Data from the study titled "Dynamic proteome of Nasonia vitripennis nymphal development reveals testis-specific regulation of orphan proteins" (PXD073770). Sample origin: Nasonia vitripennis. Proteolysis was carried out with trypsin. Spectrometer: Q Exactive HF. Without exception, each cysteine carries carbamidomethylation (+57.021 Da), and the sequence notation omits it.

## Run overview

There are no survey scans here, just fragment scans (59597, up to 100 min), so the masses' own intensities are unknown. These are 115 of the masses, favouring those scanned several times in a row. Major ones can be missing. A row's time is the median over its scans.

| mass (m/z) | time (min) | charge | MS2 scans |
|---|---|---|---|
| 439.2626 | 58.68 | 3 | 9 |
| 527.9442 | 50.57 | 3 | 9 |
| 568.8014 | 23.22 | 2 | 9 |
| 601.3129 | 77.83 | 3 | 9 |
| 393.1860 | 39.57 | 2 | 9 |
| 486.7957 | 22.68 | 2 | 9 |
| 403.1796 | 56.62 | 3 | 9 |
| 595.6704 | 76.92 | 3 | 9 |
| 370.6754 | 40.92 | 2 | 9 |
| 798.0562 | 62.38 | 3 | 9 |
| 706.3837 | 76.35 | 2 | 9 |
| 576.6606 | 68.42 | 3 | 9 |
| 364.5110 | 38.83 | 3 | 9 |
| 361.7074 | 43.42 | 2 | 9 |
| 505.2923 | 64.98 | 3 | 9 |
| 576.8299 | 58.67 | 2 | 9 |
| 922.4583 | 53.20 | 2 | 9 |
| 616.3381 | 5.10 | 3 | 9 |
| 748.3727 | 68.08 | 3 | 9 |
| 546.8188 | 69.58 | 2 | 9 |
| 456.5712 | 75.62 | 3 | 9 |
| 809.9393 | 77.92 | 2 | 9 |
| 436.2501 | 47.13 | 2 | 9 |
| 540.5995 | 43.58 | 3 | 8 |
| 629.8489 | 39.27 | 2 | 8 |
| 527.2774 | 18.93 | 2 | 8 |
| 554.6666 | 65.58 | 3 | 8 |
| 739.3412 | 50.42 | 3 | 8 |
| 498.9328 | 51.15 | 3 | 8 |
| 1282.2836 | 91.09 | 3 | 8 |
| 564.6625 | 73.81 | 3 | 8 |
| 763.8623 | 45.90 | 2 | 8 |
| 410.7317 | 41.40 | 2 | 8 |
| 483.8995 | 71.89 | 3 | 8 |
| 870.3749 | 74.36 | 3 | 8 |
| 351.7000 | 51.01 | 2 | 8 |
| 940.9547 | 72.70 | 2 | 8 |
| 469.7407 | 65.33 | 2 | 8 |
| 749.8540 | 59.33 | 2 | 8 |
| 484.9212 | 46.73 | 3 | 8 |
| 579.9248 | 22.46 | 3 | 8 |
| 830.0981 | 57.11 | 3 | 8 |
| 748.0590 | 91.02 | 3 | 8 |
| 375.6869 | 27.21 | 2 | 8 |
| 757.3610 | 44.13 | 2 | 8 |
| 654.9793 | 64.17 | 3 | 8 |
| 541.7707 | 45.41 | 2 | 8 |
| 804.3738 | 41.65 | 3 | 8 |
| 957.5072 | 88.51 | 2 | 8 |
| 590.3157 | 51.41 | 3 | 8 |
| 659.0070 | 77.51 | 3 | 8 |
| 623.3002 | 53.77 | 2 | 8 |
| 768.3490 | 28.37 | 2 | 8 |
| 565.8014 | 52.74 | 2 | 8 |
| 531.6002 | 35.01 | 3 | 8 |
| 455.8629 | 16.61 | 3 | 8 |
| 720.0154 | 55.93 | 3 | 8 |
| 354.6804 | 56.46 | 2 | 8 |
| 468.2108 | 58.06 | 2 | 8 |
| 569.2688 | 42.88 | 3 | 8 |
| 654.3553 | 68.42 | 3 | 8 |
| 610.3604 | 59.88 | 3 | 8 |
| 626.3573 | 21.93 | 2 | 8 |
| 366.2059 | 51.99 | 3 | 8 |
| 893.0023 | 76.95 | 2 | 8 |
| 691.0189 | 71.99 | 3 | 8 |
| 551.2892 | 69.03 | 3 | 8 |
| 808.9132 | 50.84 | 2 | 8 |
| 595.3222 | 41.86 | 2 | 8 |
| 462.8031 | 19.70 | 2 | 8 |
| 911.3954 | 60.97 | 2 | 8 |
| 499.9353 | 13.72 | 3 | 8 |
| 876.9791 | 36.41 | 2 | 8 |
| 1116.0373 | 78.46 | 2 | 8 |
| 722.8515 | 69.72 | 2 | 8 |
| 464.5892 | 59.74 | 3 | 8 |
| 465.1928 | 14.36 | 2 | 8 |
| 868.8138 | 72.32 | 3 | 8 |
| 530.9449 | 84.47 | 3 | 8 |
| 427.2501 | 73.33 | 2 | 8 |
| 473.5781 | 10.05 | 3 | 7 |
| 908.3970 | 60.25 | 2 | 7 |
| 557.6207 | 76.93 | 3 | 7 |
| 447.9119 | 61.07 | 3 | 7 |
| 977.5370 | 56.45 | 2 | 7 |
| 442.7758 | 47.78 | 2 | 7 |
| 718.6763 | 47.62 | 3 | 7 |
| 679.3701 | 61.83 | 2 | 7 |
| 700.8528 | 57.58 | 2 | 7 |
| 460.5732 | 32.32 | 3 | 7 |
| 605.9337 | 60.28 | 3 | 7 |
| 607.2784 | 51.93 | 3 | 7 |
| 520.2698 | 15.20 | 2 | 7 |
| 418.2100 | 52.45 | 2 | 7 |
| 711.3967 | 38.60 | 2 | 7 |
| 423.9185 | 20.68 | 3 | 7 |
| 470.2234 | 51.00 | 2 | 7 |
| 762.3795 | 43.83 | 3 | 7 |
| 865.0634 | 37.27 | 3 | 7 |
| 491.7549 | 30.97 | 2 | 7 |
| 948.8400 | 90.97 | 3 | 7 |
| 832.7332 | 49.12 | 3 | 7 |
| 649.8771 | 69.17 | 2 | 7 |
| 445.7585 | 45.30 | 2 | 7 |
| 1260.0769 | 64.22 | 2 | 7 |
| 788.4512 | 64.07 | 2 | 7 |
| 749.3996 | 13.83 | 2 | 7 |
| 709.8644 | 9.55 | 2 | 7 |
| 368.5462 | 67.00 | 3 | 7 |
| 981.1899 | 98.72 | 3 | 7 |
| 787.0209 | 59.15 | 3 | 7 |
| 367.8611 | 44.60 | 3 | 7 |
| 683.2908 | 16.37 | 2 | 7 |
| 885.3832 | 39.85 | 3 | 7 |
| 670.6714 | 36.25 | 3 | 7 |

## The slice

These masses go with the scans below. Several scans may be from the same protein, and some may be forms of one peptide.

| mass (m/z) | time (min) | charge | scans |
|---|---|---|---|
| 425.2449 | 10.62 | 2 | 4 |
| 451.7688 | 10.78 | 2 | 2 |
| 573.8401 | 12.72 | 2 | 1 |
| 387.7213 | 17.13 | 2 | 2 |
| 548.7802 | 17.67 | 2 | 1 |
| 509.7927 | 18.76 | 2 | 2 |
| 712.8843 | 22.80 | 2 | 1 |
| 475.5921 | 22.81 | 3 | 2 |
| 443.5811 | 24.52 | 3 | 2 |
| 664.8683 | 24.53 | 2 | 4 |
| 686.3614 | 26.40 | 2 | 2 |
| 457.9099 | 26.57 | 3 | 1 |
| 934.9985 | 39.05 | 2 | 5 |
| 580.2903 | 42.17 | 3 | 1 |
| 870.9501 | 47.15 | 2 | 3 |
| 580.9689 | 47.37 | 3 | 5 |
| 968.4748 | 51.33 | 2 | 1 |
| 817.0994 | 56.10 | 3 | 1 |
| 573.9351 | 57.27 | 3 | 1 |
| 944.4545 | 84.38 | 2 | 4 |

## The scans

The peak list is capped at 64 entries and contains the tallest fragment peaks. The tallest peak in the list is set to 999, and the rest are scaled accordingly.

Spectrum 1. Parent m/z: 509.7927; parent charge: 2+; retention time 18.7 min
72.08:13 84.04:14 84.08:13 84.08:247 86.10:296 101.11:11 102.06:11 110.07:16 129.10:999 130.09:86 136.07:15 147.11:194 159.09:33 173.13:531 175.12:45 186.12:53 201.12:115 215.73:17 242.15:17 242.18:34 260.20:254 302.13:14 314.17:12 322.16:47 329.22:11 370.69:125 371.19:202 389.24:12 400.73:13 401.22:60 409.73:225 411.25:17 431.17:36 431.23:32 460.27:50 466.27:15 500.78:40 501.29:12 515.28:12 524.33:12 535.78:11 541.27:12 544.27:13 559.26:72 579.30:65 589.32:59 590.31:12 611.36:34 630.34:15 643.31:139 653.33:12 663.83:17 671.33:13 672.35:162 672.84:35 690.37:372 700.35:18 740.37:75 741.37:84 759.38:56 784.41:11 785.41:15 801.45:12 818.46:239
Likeliest peptide: SLKTEAELK
P(correct): 99%
Protein: Apolipophorins (100120378, A0A7M7G5E8)
Marked peaks: 147.11: y1 +K; 260.20: y2 +L; 389.24: y3 +E; 460.27: y4 +A; 589.32: y5 +E; 690.37: y6 +T; 818.46: y7 +K; 409.73: y7(2+); 466.27: y8(2+) +L; 201.12: b2 +SL; 329.22: b3 +K; 630.34: b6 +TEA; 759.38: b7 +E; 129.10: y1-H2O; 130.09: y1-NH3; 242.18: y2-H2O; 672.35: y6-H2O; 400.73: y7-H2O(2+); 401.22: y7-NH3(2+); 741.37: b7-H2O; 371.19: b7-H2O(2+); 173.13: a2; 500.78: precursor-H2O(2+); 302.13: int TEA; 314.17: int AEL; 431.17: int TEAE; 84.04: immonium E-H2O; 84.08: immonium K-NH3; 86.10: immonium L/I; 101.11: immonium K; 102.06: immonium E

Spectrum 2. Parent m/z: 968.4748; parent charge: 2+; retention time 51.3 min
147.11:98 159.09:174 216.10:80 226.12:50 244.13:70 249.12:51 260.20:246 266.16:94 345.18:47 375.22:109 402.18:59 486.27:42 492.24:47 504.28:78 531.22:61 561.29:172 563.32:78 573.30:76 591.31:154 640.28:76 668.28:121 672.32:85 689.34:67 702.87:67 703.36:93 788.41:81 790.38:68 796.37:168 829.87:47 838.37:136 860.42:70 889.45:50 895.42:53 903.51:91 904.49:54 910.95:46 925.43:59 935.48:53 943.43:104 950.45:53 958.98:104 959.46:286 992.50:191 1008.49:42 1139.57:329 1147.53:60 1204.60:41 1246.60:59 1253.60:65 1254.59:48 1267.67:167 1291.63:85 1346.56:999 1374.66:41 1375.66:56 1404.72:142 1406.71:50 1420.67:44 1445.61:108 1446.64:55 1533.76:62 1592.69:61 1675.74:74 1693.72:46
Likeliest peptide: NTWEHKFGFVQGEDLK via the M+1 peak
P(correct): 99%
Protein: Apolipophorins (100120378, A0A7M7G5E8)
Marked peaks: 147.11: y1 +K; 260.20: y2 +L; 375.22: y3 +D; 561.29: y5 +GE; 689.34: y6 +Q; 788.41: y7 +V; 935.48: y8 +F; 992.50: y9 +G; 1139.57: y10 +F; 1267.67: y11 +K; 1404.72: y12 +H; 702.87: y12(2+); 1533.76: y13 +E; 860.42: y14(2+) +W; 910.95: y15(2+) +T; 216.10: b2 +NT; 402.18: b3 +W; 531.22: b4 +E; 668.28: b5 +H; 796.37: b6 +K; 943.43: b7 +F; 1147.53: b9 +GF; 1246.60: b10 +V; 1374.66: b11 +Q; 1675.74: b14 +GED; 838.37: b14(2+); 672.32: y6-NH3; 925.43: b7-H2O; 829.87: b14-NH3(2+); 640.28: a5; 958.98: precursor-H2O(2+); 959.46: precursor-NH3(2+); 266.16: int HK; 159.09: immonium W; 703.36: y12(2+)+i; 1375.66: b11+i

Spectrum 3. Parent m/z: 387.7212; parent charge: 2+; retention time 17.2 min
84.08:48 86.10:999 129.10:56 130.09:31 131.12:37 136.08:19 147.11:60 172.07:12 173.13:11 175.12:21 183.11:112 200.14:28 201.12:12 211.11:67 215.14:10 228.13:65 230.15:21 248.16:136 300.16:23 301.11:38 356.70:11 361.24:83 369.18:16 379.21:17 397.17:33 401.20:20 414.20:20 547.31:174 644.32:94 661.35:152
Likeliest peptide: LNGELTK
P(correct): 99%
Protein: Apolipophorins (100120378, A0A7M7G5E8)
Marked peaks: 147.11: y1 +K; 248.16: y2 +T; 361.24: y3 +L; 547.31: y5 +GE; 661.35: y6 +N; 228.13: b2 +LN; 414.20: b4 +GE; 129.10: y1-H2O; 130.09: y1-NH3; 230.15: y2-H2O; 644.32: y6-NH3; 211.11: b2-NH3; 397.17: b4-NH3; 200.14: a2; 379.21: precursor-NH3(2+); 172.07: int NG; 215.14: int LT; 300.16: int GEL; 301.11: int NGE; 401.20: int GELT; 84.08: immonium K-NH3; 86.10: immonium L/I

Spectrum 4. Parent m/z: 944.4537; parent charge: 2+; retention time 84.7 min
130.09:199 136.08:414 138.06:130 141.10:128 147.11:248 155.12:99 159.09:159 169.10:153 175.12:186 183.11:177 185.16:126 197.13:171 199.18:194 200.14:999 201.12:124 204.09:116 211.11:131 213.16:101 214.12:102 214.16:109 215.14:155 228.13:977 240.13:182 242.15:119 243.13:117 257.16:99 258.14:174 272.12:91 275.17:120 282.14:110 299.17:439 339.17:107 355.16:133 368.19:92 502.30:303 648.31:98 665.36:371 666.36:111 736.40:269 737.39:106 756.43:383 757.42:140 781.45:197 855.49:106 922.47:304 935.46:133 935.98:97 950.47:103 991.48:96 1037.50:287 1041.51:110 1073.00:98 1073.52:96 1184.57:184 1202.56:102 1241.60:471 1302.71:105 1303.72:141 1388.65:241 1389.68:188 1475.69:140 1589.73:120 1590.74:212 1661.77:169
Likeliest peptide: NLANSFGFDWAYNLQK
P(correct): 99%
Protein: Apolipophorins (100120378, A0A7M7G5E8)
Marked peaks: 147.11: y1 +K; 275.17: y2 +Q; 502.30: y4 +NL; 665.36: y5 +Y; 736.40: y6 +A; 922.47: y7 +W; 1037.50: y8 +D; 1184.57: y9 +F; 1241.60: y10 +G; 1388.65: y11 +F; 1475.69: y12 +S; 1589.73: y13 +N; 228.13: b2 +NL; 299.17: b3 +A; 130.09: y1-NH3; 257.16: y2-H2O; 258.14: y2-NH3; 211.11: b2-NH3; 282.14: b3-NH3; 200.14: a2; 935.46: precursor-H2O(2+); 214.16: int LQ-CO; 242.15: int LQ; 136.08: immonium Y; 159.09: immonium W; 1590.74: y13+i

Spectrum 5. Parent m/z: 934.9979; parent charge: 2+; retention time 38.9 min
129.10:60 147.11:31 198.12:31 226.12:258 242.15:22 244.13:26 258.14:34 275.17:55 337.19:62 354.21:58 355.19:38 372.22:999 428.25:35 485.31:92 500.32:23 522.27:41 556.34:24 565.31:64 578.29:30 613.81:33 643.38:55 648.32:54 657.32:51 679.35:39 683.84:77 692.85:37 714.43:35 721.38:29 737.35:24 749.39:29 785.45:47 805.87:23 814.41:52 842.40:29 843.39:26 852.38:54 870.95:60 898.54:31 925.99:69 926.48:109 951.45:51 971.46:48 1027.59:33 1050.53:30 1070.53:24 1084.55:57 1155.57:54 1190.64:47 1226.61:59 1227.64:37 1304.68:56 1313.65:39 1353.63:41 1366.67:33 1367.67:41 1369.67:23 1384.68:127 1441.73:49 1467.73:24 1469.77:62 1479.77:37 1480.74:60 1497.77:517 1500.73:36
Likeliest peptide: KLGEHNYELAASALPQK
P(correct): 99%
Protein: Apolipophorins (100120378, A0A7M7G5E8)
Marked peaks: 147.11: y1 +K; 275.17: y2 +Q; 372.22: y3 +P; 485.31: y4 +L; 556.34: y5 +A; 643.38: y6 +S; 785.45: y8 +AA; 898.54: y9 +L; 1190.64: y11 +YE; 1304.68: y12 +N; 1441.73: y13 +H; 721.38: y13(2+); 814.41: y15(2+) +GE; 870.95: y16(2+) +L; 428.25: b4; 565.31: b5 +H; 679.35: b6 +N; 842.40: b7 +Y; 971.46: b8 +E; 1084.55: b9 +L; 1155.57: b10 +A; 578.29: b10(2+); 1226.61: b11 +A; 613.81: b11(2+); 1313.65: b12 +S; 657.32: b12(2+); 1384.68: b13 +A; 692.85: b13(2+); 1497.77: b14 +L; 749.39: b14(2+); 129.10: y1-H2O; 258.14: y2-NH3; 354.21: y3-H2O; 355.19: y3-NH3; 648.32: b12-H2O(2+); 1366.67: b13-H2O; 1367.67: b13-NH3; 683.84: b13-H2O(2+); 1479.77: b14-H2O; 1480.74: b14-NH3; 1469.77: a14; 925.99: precursor-H2O(2+); 926.48: precursor-NH3(2+); 198.12: int PQ-CO; 226.12: int PQ
Further peaks fit a co-eluting peptide: IQQM(ox)SSEVVDTNPYSR, charge 2, m/z 935.44; its peaks: 242.15: b2; 522.27: y4; 737.35: y6; 852.38: y7; 951.45: y8; 1050.53: y9; 1353.63: y12

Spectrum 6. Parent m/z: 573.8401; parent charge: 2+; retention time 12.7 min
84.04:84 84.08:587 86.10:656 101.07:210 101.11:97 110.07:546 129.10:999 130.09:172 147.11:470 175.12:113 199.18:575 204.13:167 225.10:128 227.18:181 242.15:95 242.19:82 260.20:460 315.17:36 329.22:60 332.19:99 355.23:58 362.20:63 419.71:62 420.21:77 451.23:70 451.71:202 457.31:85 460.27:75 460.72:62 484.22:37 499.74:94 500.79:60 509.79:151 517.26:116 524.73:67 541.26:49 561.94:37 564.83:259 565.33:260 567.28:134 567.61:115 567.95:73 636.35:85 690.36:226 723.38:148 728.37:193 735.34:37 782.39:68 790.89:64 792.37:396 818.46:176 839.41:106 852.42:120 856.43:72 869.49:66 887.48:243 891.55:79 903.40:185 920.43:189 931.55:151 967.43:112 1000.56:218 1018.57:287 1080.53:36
Relative to scan 1, this peptide measures about 128.09 Da heavier. Recurring here: scan 1's y1, y2, y6 and y7. Moved by the same mass: scan 1's b2 to 329.22 (b3 here), b3 to 457.31 (b4 here), b7 to 887.48 (b8 here).
Likeliest peptide: KSLKTEAELK
P(correct): 99%
Protein: Apolipophorins (100120378, A0A7M7G5E8)
Marked peaks: 147.11: y1 +K; 260.20: y2 +L; 690.36: y6; 818.46: y7 +K; 931.55: y8 +L; 1018.57: y9 +S; 509.79: y9(2+); 329.22: b3 +KSL; 457.31: b4 +K; 887.48: b8; 1000.56: b9 +L; 500.79: b9(2+); 129.10: y1-H2O; 130.09: y1-NH3; 242.19: y2-H2O; 869.49: b8-H2O; 101.11: a1; 564.83: precursor-H2O(2+); 565.33: precursor-NH3(2+); 84.04: immonium E-H2O; 84.08: immonium K-NH3; 86.10: immonium L/I
Further peaks fit a co-eluting peptide: HSGNKNLDESGKFER, charge 3, m/z 573.28; its peaks: 175.12: y1; 225.10: b2; 451.23: y3; 636.35: y5; 723.38: y6; 852.42: y7; 1080.53: y9

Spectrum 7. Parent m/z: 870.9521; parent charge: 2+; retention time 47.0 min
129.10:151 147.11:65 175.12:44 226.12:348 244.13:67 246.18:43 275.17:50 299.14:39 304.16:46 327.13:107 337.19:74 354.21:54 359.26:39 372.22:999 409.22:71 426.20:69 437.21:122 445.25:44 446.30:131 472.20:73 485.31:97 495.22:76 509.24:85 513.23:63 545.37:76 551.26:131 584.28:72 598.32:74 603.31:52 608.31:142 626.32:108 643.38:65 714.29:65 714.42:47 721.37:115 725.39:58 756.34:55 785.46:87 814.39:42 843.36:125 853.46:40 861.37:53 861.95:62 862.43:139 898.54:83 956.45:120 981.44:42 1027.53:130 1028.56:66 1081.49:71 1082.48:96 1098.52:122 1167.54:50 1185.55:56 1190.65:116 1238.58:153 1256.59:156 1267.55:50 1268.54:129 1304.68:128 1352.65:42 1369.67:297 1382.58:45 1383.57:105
Relative to scan 5, this peptide measures about 128.09 Da lighter. The peaks in common include that scan's y3, y4, y6, y8, y9, y11, y12 and y13(2+). Moved by the same mass: that scan's b5 to 437.21 (b4 here), b6 to 551.26 (b5 here), b8 to 843.36 (b7 here), b9 to 956.45 (b8 here), b11 to 1098.52 (b10 here).
Likeliest peptide: LGEHNYELAASALPQK
P(correct): 99%
Protein: Apolipophorins (100120378, A0A7M7G5E8)
Marked peaks: 147.11: y1 +K; 275.17: y2 +Q; 372.22: y3 +P; 485.31: y4 +L; 643.38: y6 +SA; 714.42: y7 +A; 785.46: y8 +A; 898.54: y9 +L; 1190.65: y11 +YE; 1304.68: y12 +N; 721.37: y13(2+) +H; 437.21: b4; 551.26: b5 +N; 843.36: b7 +YE; 956.45: b8 +L; 1098.52: b10 +AA; 1185.55: b11 +S; 1256.59: b12 +A; 1369.67: b13 +L; 129.10: y1-H2O; 354.21: y3-H2O; 1081.49: b10-NH3; 1167.54: b11-H2O; 584.28: b11-H2O(2+); 1238.58: b12-H2O; 1352.65: b13-NH3; 409.22: a4; 861.95: precursor-H2O(2+); 862.43: precursor-NH3(2+); 226.12: int PQ; 1082.48: b10-NH3+i

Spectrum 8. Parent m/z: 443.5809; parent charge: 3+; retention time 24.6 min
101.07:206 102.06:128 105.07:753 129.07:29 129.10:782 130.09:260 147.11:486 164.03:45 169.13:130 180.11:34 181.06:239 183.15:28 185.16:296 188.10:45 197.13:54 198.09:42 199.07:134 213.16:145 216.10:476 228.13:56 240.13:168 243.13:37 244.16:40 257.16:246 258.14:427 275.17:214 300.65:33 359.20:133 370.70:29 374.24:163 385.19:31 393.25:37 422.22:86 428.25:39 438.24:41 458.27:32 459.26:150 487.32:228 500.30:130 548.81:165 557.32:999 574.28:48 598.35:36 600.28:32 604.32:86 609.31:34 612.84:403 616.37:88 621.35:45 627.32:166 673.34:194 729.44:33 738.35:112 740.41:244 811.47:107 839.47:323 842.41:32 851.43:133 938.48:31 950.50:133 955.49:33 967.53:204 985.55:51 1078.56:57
Likeliest peptide: SQNNRLELVQK
P(correct): 99%
Protein: Apolipophorins (100120378, A0A7M7G5E8)
Marked peaks: 147.11: y1 +K; 275.17: y2 +Q; 374.24: y3 +V; 487.32: y4 +L; 244.16: y4(2+); 616.37: y5 +E; 729.44: y6 +L; 500.30: y8(2+) +NR; 557.32: y9(2+) +N; 621.35: y10(2+) +Q; 216.10: b2 +SQ; 600.28: b5 +NNR; 300.65: b5(2+); 842.41: b7 +LE; 955.49: b8 +L; 129.10: y1-H2O; 130.09: y1-NH3; 257.16: y2-H2O; 258.14: y2-NH3; 598.35: y5-H2O; 548.81: y9-NH3(2+); 612.84: y10-NH3(2+); 198.09: b2-H2O; 199.07: b2-NH3; 938.48: b8-NH3; 188.10: a2; 185.16: int LV-CO; 213.16: int LV; 228.13: int VQ; 243.13: int LE; 385.19: int NNR; 101.07: immonium Q; 102.06: immonium E

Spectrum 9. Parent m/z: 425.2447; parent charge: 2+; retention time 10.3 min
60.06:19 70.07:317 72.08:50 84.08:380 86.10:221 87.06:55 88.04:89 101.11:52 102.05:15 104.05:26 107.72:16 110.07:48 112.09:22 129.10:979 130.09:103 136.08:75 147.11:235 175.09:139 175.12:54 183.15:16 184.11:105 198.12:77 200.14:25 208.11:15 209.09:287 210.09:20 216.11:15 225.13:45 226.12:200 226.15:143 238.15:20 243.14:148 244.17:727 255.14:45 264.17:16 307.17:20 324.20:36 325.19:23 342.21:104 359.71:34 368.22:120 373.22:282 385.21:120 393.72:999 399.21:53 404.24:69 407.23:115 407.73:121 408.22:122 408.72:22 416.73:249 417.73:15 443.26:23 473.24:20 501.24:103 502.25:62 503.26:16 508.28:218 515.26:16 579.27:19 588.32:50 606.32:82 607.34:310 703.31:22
Likeliest peptide: NKVTYPK
P(correct): 99%
Protein: Apolipophorins (100120378, A0A7M7G5E8)
Marked peaks: 147.11: y1 +K; 244.17: y2 +P; 407.23: y3 +Y; 508.28: y4 +T; 607.34: y5 +V; 368.22: y6(2+) +K; 243.14: b2 +NK; 342.21: b3 +V; 443.26: b4 +T; 606.32: b5 +Y; 129.10: y1-H2O; 130.09: y1-NH3; 226.15: y2-H2O; 359.71: y6-NH3(2+); 225.13: b2-H2O; 226.12: b2-NH3; 324.20: b3-H2O; 325.19: b3-NH3; 588.32: b5-H2O; 87.06: a1; 416.73: precursor-NH3(2+); 70.07: immonium P; 72.08: immonium V; 84.08: immonium K-NH3; 101.11: immonium K; 136.08: immonium Y

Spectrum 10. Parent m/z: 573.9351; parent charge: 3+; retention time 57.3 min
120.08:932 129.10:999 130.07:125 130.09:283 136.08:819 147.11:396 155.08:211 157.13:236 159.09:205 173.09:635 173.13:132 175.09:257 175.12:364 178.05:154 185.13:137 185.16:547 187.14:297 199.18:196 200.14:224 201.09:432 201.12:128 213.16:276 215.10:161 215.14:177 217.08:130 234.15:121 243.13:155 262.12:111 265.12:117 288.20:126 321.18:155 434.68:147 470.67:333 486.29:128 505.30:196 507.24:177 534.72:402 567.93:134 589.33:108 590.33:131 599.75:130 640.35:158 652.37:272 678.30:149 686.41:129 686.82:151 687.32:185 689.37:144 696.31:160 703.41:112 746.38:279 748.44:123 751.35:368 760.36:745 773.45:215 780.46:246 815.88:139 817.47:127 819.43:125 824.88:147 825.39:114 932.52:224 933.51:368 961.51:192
Likeliest peptide: AEFNVEPDKFALSSK with a calcium ion in place of two protons (+37.947 Da); the site is not settled
P(correct): 90%
Protein: Apolipophorins (100120378, A0A7M7G5E8)
Marked peaks: 147.11: y1 +K; 234.15: y2 +S; 321.18: y3 +S; 505.30: y5 +AL; 652.37: y6 +F; 780.46: y7 +K; 686.82: y12(2+); 760.36: y13(2+) +F; 507.24: y13(3+); 824.88: y14(2+) +E; 201.09: b2 +AE; 534.72: b9(2+); 129.10: y1-H2O; 130.09: y1-NH3; 751.35: y13-H2O(2+); 815.88: y14-H2O(2+); 173.09: a2; 567.93: precursor-H2O(3+); 120.08: immonium F

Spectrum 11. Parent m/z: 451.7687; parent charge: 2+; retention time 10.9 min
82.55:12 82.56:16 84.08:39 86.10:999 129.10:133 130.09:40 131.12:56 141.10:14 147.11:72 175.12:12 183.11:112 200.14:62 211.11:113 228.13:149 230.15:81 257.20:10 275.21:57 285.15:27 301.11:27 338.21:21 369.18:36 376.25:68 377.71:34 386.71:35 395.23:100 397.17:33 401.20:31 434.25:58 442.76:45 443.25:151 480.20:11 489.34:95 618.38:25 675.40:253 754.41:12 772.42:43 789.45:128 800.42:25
Against scan 3, this peptide measures about 128.10 Da heavier. Recurring here: that scan's b2 and y1. Shifted by that mass: scan 3's y2 to 376.25 (y3 here), y3 to 489.34 (y4 here), y5 to 675.40 (y6 here), y6 to 789.45 (y7 here).
Likeliest peptide: LNGELTKK
P(correct): 99%
Protein: Apolipophorins (100120378, A0A7M7G5E8)
Marked peaks: 147.11: y1 +K; 275.21: y2 +K; 376.25: y3 +T; 489.34: y4 +L; 618.38: y5 +E; 675.40: y6 +G; 338.21: y6(2+); 789.45: y7 +N; 395.23: y7(2+); 228.13: b2 +LN; 285.15: b3 +G; 129.10: y1-H2O; 130.09: y1-NH3; 257.20: y2-H2O; 772.42: y7-NH3; 386.71: y7-NH3(2+); 211.11: b2-NH3; 397.17: b4-NH3; 200.14: a2; 442.76: precursor-H2O(2+); 443.25: precursor-NH3(2+); 230.15: int TK; 301.11: int NGE; 401.20: int GELT; 84.08: immonium K-NH3; 86.10: immonium L/I

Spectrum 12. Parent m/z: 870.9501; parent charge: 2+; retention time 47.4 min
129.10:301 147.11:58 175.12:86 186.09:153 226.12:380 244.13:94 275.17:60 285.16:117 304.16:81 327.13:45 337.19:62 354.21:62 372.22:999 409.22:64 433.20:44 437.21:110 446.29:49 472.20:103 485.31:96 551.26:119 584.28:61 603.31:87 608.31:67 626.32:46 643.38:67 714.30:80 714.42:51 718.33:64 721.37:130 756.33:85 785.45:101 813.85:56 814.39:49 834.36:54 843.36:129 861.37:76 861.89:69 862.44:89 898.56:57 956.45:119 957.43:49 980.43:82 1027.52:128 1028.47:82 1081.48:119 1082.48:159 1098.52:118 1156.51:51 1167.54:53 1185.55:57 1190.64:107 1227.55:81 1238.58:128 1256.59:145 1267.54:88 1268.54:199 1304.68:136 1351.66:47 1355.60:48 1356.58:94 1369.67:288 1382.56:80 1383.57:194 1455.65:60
The same precursor as scan 7 and at about the same time. Recurring here: scan 7's y2, y3, y4, y6, y8, y11, y12 and y13(2+).
Likeliest peptide: LGEHNYELAASALPQK
P(correct): 99%
Protein: Apolipophorins (100120378, A0A7M7G5E8)
Marked peaks: 147.11: y1 +K; 275.17: y2 +Q; 372.22: y3 +P; 485.31: y4 +L; 643.38: y6 +SA; 785.45: y8 +AA; 1190.64: y11 +YEL; 1304.68: y12 +N; 721.37: y13(2+) +H; 437.21: b4; 551.26: b5 +N; 843.36: b7 +YE; 956.45: b8 +L; 1098.52: b10 +AA; 1185.55: b11 +S; 1256.59: b12 +A; 1369.67: b13 +L; 129.10: y1-H2O; 354.21: y3-H2O; 1167.54: b11-H2O; 584.28: b11-H2O(2+); 1238.58: b12-H2O; 1351.66: b13-H2O; 409.22: a4; 862.44: precursor-NH3(2+); 226.12: int PQ

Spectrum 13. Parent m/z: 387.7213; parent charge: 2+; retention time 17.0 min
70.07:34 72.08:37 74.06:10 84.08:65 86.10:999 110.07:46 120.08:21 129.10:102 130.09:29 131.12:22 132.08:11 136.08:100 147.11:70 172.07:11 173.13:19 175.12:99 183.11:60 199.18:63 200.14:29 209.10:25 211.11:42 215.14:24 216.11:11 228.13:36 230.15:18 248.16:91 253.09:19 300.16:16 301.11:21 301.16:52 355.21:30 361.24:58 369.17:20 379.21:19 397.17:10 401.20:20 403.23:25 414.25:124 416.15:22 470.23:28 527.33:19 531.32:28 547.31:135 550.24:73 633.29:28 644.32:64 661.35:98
The same precursor as scan 3 and at about the same time. Recurring here: scan 3's b2, y1, y2, y3, y5 and y6.
Likeliest peptide: LNGELTK
P(correct): 99%
Protein: Apolipophorins (100120378, A0A7M7G5E8)
Marked peaks: 147.11: y1 +K; 248.16: y2 +T; 361.24: y3 +L; 547.31: y5 +GE; 661.35: y6 +N; 228.13: b2 +LN; 129.10: y1-H2O; 130.09: y1-NH3; 230.15: y2-H2O; 644.32: y6-NH3; 211.11: b2-NH3; 397.17: b4-NH3; 200.14: a2; 379.21: precursor-NH3(2+); 172.07: int NG; 300.16: int GEL; 301.11: int NGE; 401.20: int GELT; 74.06: immonium T; 84.08: immonium K-NH3; 86.10: immonium L/I

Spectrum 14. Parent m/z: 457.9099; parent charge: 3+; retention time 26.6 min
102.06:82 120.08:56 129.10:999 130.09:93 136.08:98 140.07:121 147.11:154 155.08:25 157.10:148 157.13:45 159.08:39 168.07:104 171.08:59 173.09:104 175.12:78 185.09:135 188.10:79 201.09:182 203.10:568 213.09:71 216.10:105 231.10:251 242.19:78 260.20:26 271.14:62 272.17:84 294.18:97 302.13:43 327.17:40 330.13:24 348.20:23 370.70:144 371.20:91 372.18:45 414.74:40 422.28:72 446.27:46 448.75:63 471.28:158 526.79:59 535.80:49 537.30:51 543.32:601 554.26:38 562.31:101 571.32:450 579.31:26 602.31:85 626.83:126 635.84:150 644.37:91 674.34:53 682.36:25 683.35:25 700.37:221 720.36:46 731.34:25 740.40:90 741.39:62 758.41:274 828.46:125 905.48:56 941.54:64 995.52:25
Likeliest peptide: TEAELKYDKFK
P(correct): 99%
Protein: Apolipophorins (100120378, A0A7M7G5E8)
Marked peaks: 147.11: y1 +K; 294.18: y2 +F; 422.28: y3 +K; 537.30: y4 +D; 700.37: y5 +Y; 828.46: y6 +K; 414.74: y6(2+); 941.54: y7 +L; 471.28: y7(2+); 535.80: y8(2+) +E; 571.32: y9(2+) +A; 635.84: y10(2+) +E; 231.10: b2 +TE; 302.13: b3 +A; 129.10: y1-H2O; 130.09: y1-NH3; 682.36: y5-H2O; 526.79: y8-H2O(2+); 562.31: y9-H2O(2+); 626.83: y10-H2O(2+); 213.09: b2-H2O; 203.10: a2; 173.09: int EA-CO; 201.09: int EA; 242.19: int LK; 330.13: int EAE; 554.26: int YDKF; 102.06: immonium E; 120.08: immonium F; 136.08: immonium Y

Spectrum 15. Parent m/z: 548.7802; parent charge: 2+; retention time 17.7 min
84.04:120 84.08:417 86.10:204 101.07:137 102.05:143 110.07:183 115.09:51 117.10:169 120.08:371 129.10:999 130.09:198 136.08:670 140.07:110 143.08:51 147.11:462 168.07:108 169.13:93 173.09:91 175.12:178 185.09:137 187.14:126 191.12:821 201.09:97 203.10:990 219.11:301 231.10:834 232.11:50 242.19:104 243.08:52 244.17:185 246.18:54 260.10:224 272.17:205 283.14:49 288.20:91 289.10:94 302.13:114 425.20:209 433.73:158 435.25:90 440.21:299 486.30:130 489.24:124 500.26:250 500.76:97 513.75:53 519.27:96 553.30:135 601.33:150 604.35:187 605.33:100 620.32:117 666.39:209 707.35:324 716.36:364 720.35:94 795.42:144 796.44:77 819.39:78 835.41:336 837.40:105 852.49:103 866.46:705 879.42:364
Compared with scan 14, the neutral mass is about 275.16 Da lighter. Shared peaks include that scan's b2, b3 and y1. Shifted by that mass, divided by the ion's charge: scan 14's y5 to 425.20 (y3 here), y6 to 553.30 (y4 here), y7 to 666.39 (y5 here), y9(2+) to 433.73 (y7(2+) here).
Likeliest peptide: TEAELKYDK
P(correct): 99%
Protein: Apolipophorins (100120378, A0A7M7G5E8)
Marked peaks: 147.11: y1 +K; 425.20: y3 +YD; 553.30: y4 +K; 666.39: y5 +L; 795.42: y6 +E; 866.46: y7 +A; 433.73: y7(2+); 231.10: b2 +TE; 302.13: b3 +A; 835.41: b7; 129.10: y1-H2O; 130.09: y1-NH3; 489.24: y8-H2O(2+); 203.10: a2; 84.04: immonium E-H2O; 84.08: immonium K-NH3; 86.10: immonium L/I; 102.05: immonium E; 136.08: immonium Y

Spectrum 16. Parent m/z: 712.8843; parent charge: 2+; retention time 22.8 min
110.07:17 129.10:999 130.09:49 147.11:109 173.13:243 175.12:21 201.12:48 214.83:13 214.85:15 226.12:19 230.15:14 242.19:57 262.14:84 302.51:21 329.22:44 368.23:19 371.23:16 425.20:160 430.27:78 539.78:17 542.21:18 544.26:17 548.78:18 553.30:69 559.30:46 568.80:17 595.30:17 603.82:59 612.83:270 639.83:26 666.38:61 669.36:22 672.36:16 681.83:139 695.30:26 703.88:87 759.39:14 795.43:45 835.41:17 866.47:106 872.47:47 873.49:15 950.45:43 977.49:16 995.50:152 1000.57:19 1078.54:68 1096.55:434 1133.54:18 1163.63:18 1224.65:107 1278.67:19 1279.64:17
Relative to scan 15, the neutral mass is about 328.21 Da heavier. Shared peaks include that scan's y1, y3, y4, y5, y6 and y7. Shifted by that mass: scan 15's b2 to 559.30 (b5 here), b7 to 1163.63 (b10 here).
Likeliest peptide: SLKTEAELKYDK
P(correct): 99%
Protein: Apolipophorins (100120378, A0A7M7G5E8)
Marked peaks: 147.11: y1 +K; 262.14: y2 +D; 425.20: y3 +Y; 553.30: y4 +K; 666.38: y5 +L; 795.43: y6 +E; 866.47: y7 +A; 995.50: y8 +E; 1096.55: y9 +T; 548.78: y9(2+); 1224.65: y10 +K; 612.83: y10(2+); 669.36: y11(2+) +L; 201.12: b2 +SL; 329.22: b3 +K; 430.27: b4 +T; 559.30: b5 +E; 759.39: b7 +AE; 872.47: b8 +L; 1000.57: b9 +K; 1163.63: b10 +Y; 1278.67: b11 +D; 639.83: b11(2+); 129.10: y1-H2O; 130.09: y1-NH3; 977.49: y8-H2O; 1078.54: y9-H2O; 539.78: y9-H2O(2+); 603.82: y10-H2O(2+); 173.13: a2; 703.88: precursor-H2O(2+); 230.15: int KT; 242.19: int LK; 371.23: int ELK

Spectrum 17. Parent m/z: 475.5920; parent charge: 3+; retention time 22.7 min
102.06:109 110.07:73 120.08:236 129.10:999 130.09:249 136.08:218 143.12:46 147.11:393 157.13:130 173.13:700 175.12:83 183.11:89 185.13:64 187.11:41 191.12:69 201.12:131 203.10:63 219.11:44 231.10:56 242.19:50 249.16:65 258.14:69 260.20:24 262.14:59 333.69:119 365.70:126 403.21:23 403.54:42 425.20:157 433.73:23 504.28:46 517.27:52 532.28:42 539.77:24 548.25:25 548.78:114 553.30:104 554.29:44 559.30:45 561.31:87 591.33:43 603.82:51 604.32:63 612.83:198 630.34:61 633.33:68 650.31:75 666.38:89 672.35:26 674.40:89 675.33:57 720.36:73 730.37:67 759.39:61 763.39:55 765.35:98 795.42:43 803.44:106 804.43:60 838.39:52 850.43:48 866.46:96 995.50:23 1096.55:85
Same neutral mass as scan 16, in a different charge state and at about the same time. Shared peaks include that scan's y4, y5, y6, y7, y8, y9, y9(2+) and y10(2+).
Likeliest peptide: SLKTEAELKYDK
P(correct): 99%
Protein: Apolipophorins (100120378, A0A7M7G5E8)
Marked peaks: 147.11: y1 +K; 262.14: y2 +D; 425.20: y3 +Y; 553.30: y4 +K; 666.38: y5 +L; 333.69: y5(2+); 795.42: y6 +E; 866.46: y7 +A; 433.73: y7(2+); 995.50: y8 +E; 1096.55: y9 +T; 548.78: y9(2+); 612.83: y10(2+) +K; 201.12: b2 +SL; 630.34: b6; 759.39: b7 +E; 129.10: y1-H2O; 130.09: y1-NH3; 539.77: y9-H2O(2+); 603.82: y10-H2O(2+); 604.32: y10-NH3(2+); 183.11: b2-H2O; 173.13: a2; 203.10: int TE-CO; 231.10: int TE; 242.19: int LK; 102.06: immonium E; 136.08: immonium Y

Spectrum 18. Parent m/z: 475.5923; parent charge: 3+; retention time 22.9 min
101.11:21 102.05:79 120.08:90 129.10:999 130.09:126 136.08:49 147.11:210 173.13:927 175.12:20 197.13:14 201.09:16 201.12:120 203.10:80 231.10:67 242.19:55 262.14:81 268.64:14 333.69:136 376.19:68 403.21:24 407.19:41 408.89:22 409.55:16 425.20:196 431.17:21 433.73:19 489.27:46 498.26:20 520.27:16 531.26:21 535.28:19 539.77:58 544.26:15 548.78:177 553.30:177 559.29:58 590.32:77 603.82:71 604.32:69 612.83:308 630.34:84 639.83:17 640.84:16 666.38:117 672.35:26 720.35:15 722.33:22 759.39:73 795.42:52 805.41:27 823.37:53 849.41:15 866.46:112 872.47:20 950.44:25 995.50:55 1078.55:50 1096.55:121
Same precursor as scan 17 and at about the same time. Recurring here: that scan's y5(2+), y6, y7, y7(2+), y8, y9, y9(2+) and y10(2+).
Likeliest peptide: SLKTEAELKYDK
P(correct): 99%
Protein: Apolipophorins (100120378, A0A7M7G5E8)
Marked peaks: 147.11: y1 +K; 262.14: y2 +D; 425.20: y3 +Y; 553.30: y4 +K; 666.38: y5 +L; 333.69: y5(2+); 795.42: y6 +E; 866.46: y7 +A; 433.73: y7(2+); 995.50: y8 +E; 498.26: y8(2+); 1096.55: y9 +T; 548.78: y9(2+); 612.83: y10(2+) +K; 408.89: y10(3+); 201.12: b2 +SL; 630.34: b6; 759.39: b7 +E; 872.47: b8 +L; 639.83: b11(2+) +KYD; 129.10: y1-H2O; 130.09: y1-NH3; 407.19: y3-H2O; 535.28: y4-H2O; 268.64: y4-NH3(2+); 1078.55: y9-H2O; 539.77: y9-H2O(2+); 603.82: y10-H2O(2+); 604.32: y10-NH3(2+); 173.13: a2; 201.09: int EA; 203.10: int TE-CO; 231.10: int TE; 242.19: int LK; 431.17: int TEAE; 520.27: int LKYD; 101.11: immonium K; 102.05: immonium E; 136.08: immonium Y

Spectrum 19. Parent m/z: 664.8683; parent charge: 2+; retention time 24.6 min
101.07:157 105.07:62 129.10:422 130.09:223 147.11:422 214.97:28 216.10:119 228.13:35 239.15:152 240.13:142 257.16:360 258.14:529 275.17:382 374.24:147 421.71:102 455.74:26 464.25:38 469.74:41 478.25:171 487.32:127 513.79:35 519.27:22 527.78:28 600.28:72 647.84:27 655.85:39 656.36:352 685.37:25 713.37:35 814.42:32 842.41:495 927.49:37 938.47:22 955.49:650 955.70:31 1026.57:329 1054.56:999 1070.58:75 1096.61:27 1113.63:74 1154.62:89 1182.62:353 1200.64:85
Same neutral mass as scan 8, in a different charge state and at about the same time. Recurring here: scan 8's b2, b5, b7, b8, y1, y2, y3 and y4.
Likeliest peptide: SQNNRLELVQK
P(correct): 98%
Protein: Apolipophorins (100120378, A0A7M7G5E8)
Marked peaks: 147.11: y1 +K; 275.17: y2 +Q; 374.24: y3 +V; 487.32: y4 +L; 1113.63: y9; 216.10: b2 +SQ; 600.28: b5 +NNR; 713.37: b6 +L; 842.41: b7 +E; 421.71: b7(2+); 955.49: b8 +L; 478.25: b8(2+); 1054.56: b9 +V; 527.78: b9(2+); 1182.62: b10 +Q; 129.10: y1-H2O; 130.09: y1-NH3; 257.16: y2-H2O; 258.14: y2-NH3; 1096.61: y9-NH3; 938.47: b8-NH3; 469.74: b8-NH3(2+); 519.27: b9-NH3(2+); 814.42: a7; 927.49: a8; 1026.57: a9; 1154.62: a10; 656.36: precursor-NH3(2+); 228.13: int VQ; 101.07: immonium Q

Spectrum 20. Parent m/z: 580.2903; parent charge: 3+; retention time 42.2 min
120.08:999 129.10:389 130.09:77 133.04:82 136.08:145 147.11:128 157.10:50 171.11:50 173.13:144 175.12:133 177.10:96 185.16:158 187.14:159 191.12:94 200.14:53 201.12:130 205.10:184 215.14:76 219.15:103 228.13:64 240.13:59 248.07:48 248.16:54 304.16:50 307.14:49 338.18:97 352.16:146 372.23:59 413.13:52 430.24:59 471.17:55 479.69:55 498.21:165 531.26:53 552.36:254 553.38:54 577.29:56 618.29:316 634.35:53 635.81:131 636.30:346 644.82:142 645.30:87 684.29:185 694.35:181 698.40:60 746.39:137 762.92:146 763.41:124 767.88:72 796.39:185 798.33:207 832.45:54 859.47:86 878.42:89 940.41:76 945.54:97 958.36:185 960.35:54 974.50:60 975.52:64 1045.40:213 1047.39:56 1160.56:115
Likeliest peptide: FGFVQGEDLKSQNNR
P(correct): 99%
Protein: Apolipophorins (100120378, A0A7M7G5E8)
Marked peaks: 175.12: y1 +R; 531.26: y4 +QNN; 618.29: y5 +S; 746.39: y6 +K; 859.47: y7 +L; 430.24: y7(2+); 974.50: y8 +D; 1160.56: y10 +GE; 644.82: y11(2+) +Q; 694.35: y12(2+) +V; 767.88: y13(2+) +F; 796.39: y14(2+) +G; 205.10: b2 +FG; 352.16: b3 +F; 635.81: y11-H2O(2+); 177.10: a2; 200.14: int VQ-CO; 228.13: int VQ; 304.16: int GFV; 120.08: immonium F
Further peaks fit a co-eluting peptide: LSCNWCYR, charge 2, m/z 579.75; its peaks: 201.12: b2; 338.18: y2; 498.21: y3; 684.29: y4; 798.33: y5; 1045.40: y7

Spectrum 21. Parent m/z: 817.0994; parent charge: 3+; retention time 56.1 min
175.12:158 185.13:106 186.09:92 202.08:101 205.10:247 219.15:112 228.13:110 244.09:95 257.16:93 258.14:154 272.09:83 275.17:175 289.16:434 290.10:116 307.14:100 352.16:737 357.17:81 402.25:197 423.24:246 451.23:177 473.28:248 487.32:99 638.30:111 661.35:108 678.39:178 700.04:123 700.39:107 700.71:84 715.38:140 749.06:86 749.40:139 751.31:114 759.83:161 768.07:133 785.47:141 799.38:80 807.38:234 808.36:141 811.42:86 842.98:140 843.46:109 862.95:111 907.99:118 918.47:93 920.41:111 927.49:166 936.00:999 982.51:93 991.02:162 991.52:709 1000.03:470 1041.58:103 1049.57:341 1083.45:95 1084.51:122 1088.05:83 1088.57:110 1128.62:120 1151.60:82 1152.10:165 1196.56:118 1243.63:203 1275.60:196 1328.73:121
Compared with scan 20, the neutral mass is about 710.43 Da heavier. The peaks in common include scan 20's b2 and b3. Shifted by that mass, divided by the ion's charge: that scan's y5 to 1328.73 (y11 here), y11(2+) to 1000.03 (y17(2+) here), y12(2+) to 1049.57 (y18(2+) here).
Likeliest peptide: FGFVQGEDLKSQNNRLELVQK
P(correct): 99%
Protein: Apolipophorins (100120378, A0A7M7G5E8)
Marked peaks: 275.17: y2 +QK; 487.32: y4 +LV; 1328.73: y11; 842.98: y14(2+) +DLK; 936.00: y16(2+) +GE; 1000.03: y17(2+) +Q; 1049.57: y18(2+) +V; 700.04: y18(3+); 768.07: y20(3+) +GF; 205.10: b2 +FG; 352.16: b3 +F; 451.23: b4 +V; 1088.05: b19(2+); 1152.10: b20(2+) +Q; 257.16: y2-H2O; 258.14: y2-NH3; 927.49: y16-NH3(2+); 991.02: y17-H2O(2+); 991.52: y17-NH3(2+); 423.24: a4; 811.42: precursor-NH3(3+); 186.09: int QG; 228.13: int VQ

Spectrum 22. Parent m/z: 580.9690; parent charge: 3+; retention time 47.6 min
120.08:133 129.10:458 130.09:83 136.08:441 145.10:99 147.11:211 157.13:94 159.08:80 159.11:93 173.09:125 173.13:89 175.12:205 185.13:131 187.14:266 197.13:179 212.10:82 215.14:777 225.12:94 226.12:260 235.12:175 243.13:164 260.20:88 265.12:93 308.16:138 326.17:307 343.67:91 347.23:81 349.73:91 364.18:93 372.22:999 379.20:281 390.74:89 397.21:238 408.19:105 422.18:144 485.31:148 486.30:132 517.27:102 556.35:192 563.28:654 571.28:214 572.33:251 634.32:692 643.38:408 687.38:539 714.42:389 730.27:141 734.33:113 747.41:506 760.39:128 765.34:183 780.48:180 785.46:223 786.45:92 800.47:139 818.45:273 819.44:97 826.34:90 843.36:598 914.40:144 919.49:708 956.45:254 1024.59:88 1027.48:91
Same neutral mass as scan 12, at another charge and at about the same time. Recurring here: scan 12's b7, b8, y1, y3, y4, y6 and y8.
Likeliest peptide: LGEHNYELAASALPQK
P(correct): 99%
Protein: Apolipophorins (100120378, A0A7M7G5E8)
Marked peaks: 147.11: y1 +K; 372.22: y3 +PQ; 485.31: y4 +L; 556.35: y5 +A; 643.38: y6 +S; 714.42: y7 +A; 785.46: y8 +A; 843.36: b7; 422.18: b7(2+); 956.45: b8 +L; 1027.48: b9 +A; 129.10: y1-H2O; 130.09: y1-NH3; 826.34: b7-NH3; 136.08: immonium Y

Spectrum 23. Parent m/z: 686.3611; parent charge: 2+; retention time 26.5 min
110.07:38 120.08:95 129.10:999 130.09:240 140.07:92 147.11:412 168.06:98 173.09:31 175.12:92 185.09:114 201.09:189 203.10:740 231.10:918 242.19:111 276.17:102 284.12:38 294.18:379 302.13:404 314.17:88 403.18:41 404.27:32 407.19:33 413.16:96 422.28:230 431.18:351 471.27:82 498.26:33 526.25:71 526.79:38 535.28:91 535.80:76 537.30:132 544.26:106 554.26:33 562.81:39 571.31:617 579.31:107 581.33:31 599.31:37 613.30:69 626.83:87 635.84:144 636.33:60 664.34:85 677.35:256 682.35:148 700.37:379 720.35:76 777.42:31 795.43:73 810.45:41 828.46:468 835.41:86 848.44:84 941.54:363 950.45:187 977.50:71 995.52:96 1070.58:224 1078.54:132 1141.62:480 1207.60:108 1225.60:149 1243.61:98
Same neutral mass as scan 14, at another charge and at about the same time. Shared peaks include scan 14's y4, y5, y6, y7, y7(2+), y8(2+), y9(2+) and y10(2+).
Likeliest peptide: TEAELKYDKFK
P(correct): 99%
Protein: Apolipophorins (100120378, A0A7M7G5E8)
Marked peaks: 147.11: y1 +K; 294.18: y2 +F; 422.28: y3 +K; 537.30: y4 +D; 700.37: y5 +Y; 828.46: y6 +K; 941.54: y7 +L; 471.27: y7(2+); 1070.58: y8 +E; 535.80: y8(2+); 1141.62: y9 +A; 571.31: y9(2+); 635.84: y10(2+) +E; 231.10: b2 +TE; 302.13: b3 +A; 431.18: b4 +E; 544.26: b5 +L; 835.41: b7 +KY; 950.45: b8 +D; 1078.54: b9 +K; 1225.60: b10 +F; 613.30: b10(2+); 129.10: y1-H2O; 130.09: y1-NH3; 276.17: y2-H2O; 404.27: y3-H2O; 682.35: y5-H2O; 810.45: y6-H2O; 526.79: y8-H2O(2+); 562.81: y9-NH3(2+); 626.83: y10-H2O(2+); 284.12: b3-H2O; 413.16: b4-H2O; 526.25: b5-H2O; 1207.60: b10-H2O; 203.10: a2; 403.18: a4; 677.35: precursor-H2O(2+); 173.09: int EA-CO; 201.09: int EA; 242.19: int LK; 314.17: int AEL; 407.19: int KYD; 535.28: int KYDK; 554.26: int YDKF; 120.08: immonium F

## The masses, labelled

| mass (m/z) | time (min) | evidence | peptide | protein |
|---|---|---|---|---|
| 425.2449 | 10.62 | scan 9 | NKVTYPK | Apolipophorins (A0A7M7G5E8) |
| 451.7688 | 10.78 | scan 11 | LNGELTKK | Apolipophorins (A0A7M7G5E8) |
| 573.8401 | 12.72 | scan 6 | KSLKTEAELK | Apolipophorins (A0A7M7G5E8) |
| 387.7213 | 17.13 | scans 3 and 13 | LNGELTK | Apolipophorins (A0A7M7G5E8) |
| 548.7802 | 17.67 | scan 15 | TEAELKYDK | Apolipophorins (A0A7M7G5E8) |
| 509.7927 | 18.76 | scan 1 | SLKTEAELK | Apolipophorins (A0A7M7G5E8) |
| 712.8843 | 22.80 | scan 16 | SLKTEAELKYDK | Apolipophorins (A0A7M7G5E8) |
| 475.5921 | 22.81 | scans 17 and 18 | SLKTEAELKYDK | Apolipophorins (A0A7M7G5E8) |
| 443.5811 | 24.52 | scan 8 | SQNNRLELVQK | Apolipophorins (A0A7M7G5E8) |
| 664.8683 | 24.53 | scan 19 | SQNNRLELVQK | Apolipophorins (A0A7M7G5E8) |
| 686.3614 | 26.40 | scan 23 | TEAELKYDKFK | Apolipophorins (A0A7M7G5E8) |
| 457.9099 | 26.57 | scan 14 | TEAELKYDKFK | Apolipophorins (A0A7M7G5E8) |
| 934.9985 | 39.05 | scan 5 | KLGEHNYELAASALPQK | Apolipophorins (A0A7M7G5E8) |
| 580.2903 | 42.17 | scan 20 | FGFVQGEDLKSQNNR | Apolipophorins (A0A7M7G5E8) |
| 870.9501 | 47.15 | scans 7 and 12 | LGEHNYELAASALPQK | Apolipophorins (A0A7M7G5E8) |
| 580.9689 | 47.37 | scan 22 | LGEHNYELAASALPQK | Apolipophorins (A0A7M7G5E8) |
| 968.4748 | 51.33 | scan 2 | NTWEHKFGFVQGEDLK via the M+1 peak | Apolipophorins (A0A7M7G5E8) |
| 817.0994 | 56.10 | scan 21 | FGFVQGEDLKSQNNRLELVQK | Apolipophorins (A0A7M7G5E8) |
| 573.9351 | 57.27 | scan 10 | AEFNVEPDKFALSSK with a calcium ion in place of two protons (+37.947 Da) (unlocalised) | Apolipophorins (A0A7M7G5E8) |
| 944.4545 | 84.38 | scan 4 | NLANSFGFDWAYNLQK | Apolipophorins (A0A7M7G5E8) |

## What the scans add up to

- Scans 1, 2, 3, 4, 5, 6, 7, 8, 9, 10, 11, 12, 13, 14, 15, 16, 17, 18, 19, 20, 21, 22 and 23: 16 peptides of Apolipophorins (100120378, A0A7M7G5E8). These scans cover residues 1188-1269 and 1276-1297 of its 3385 residues.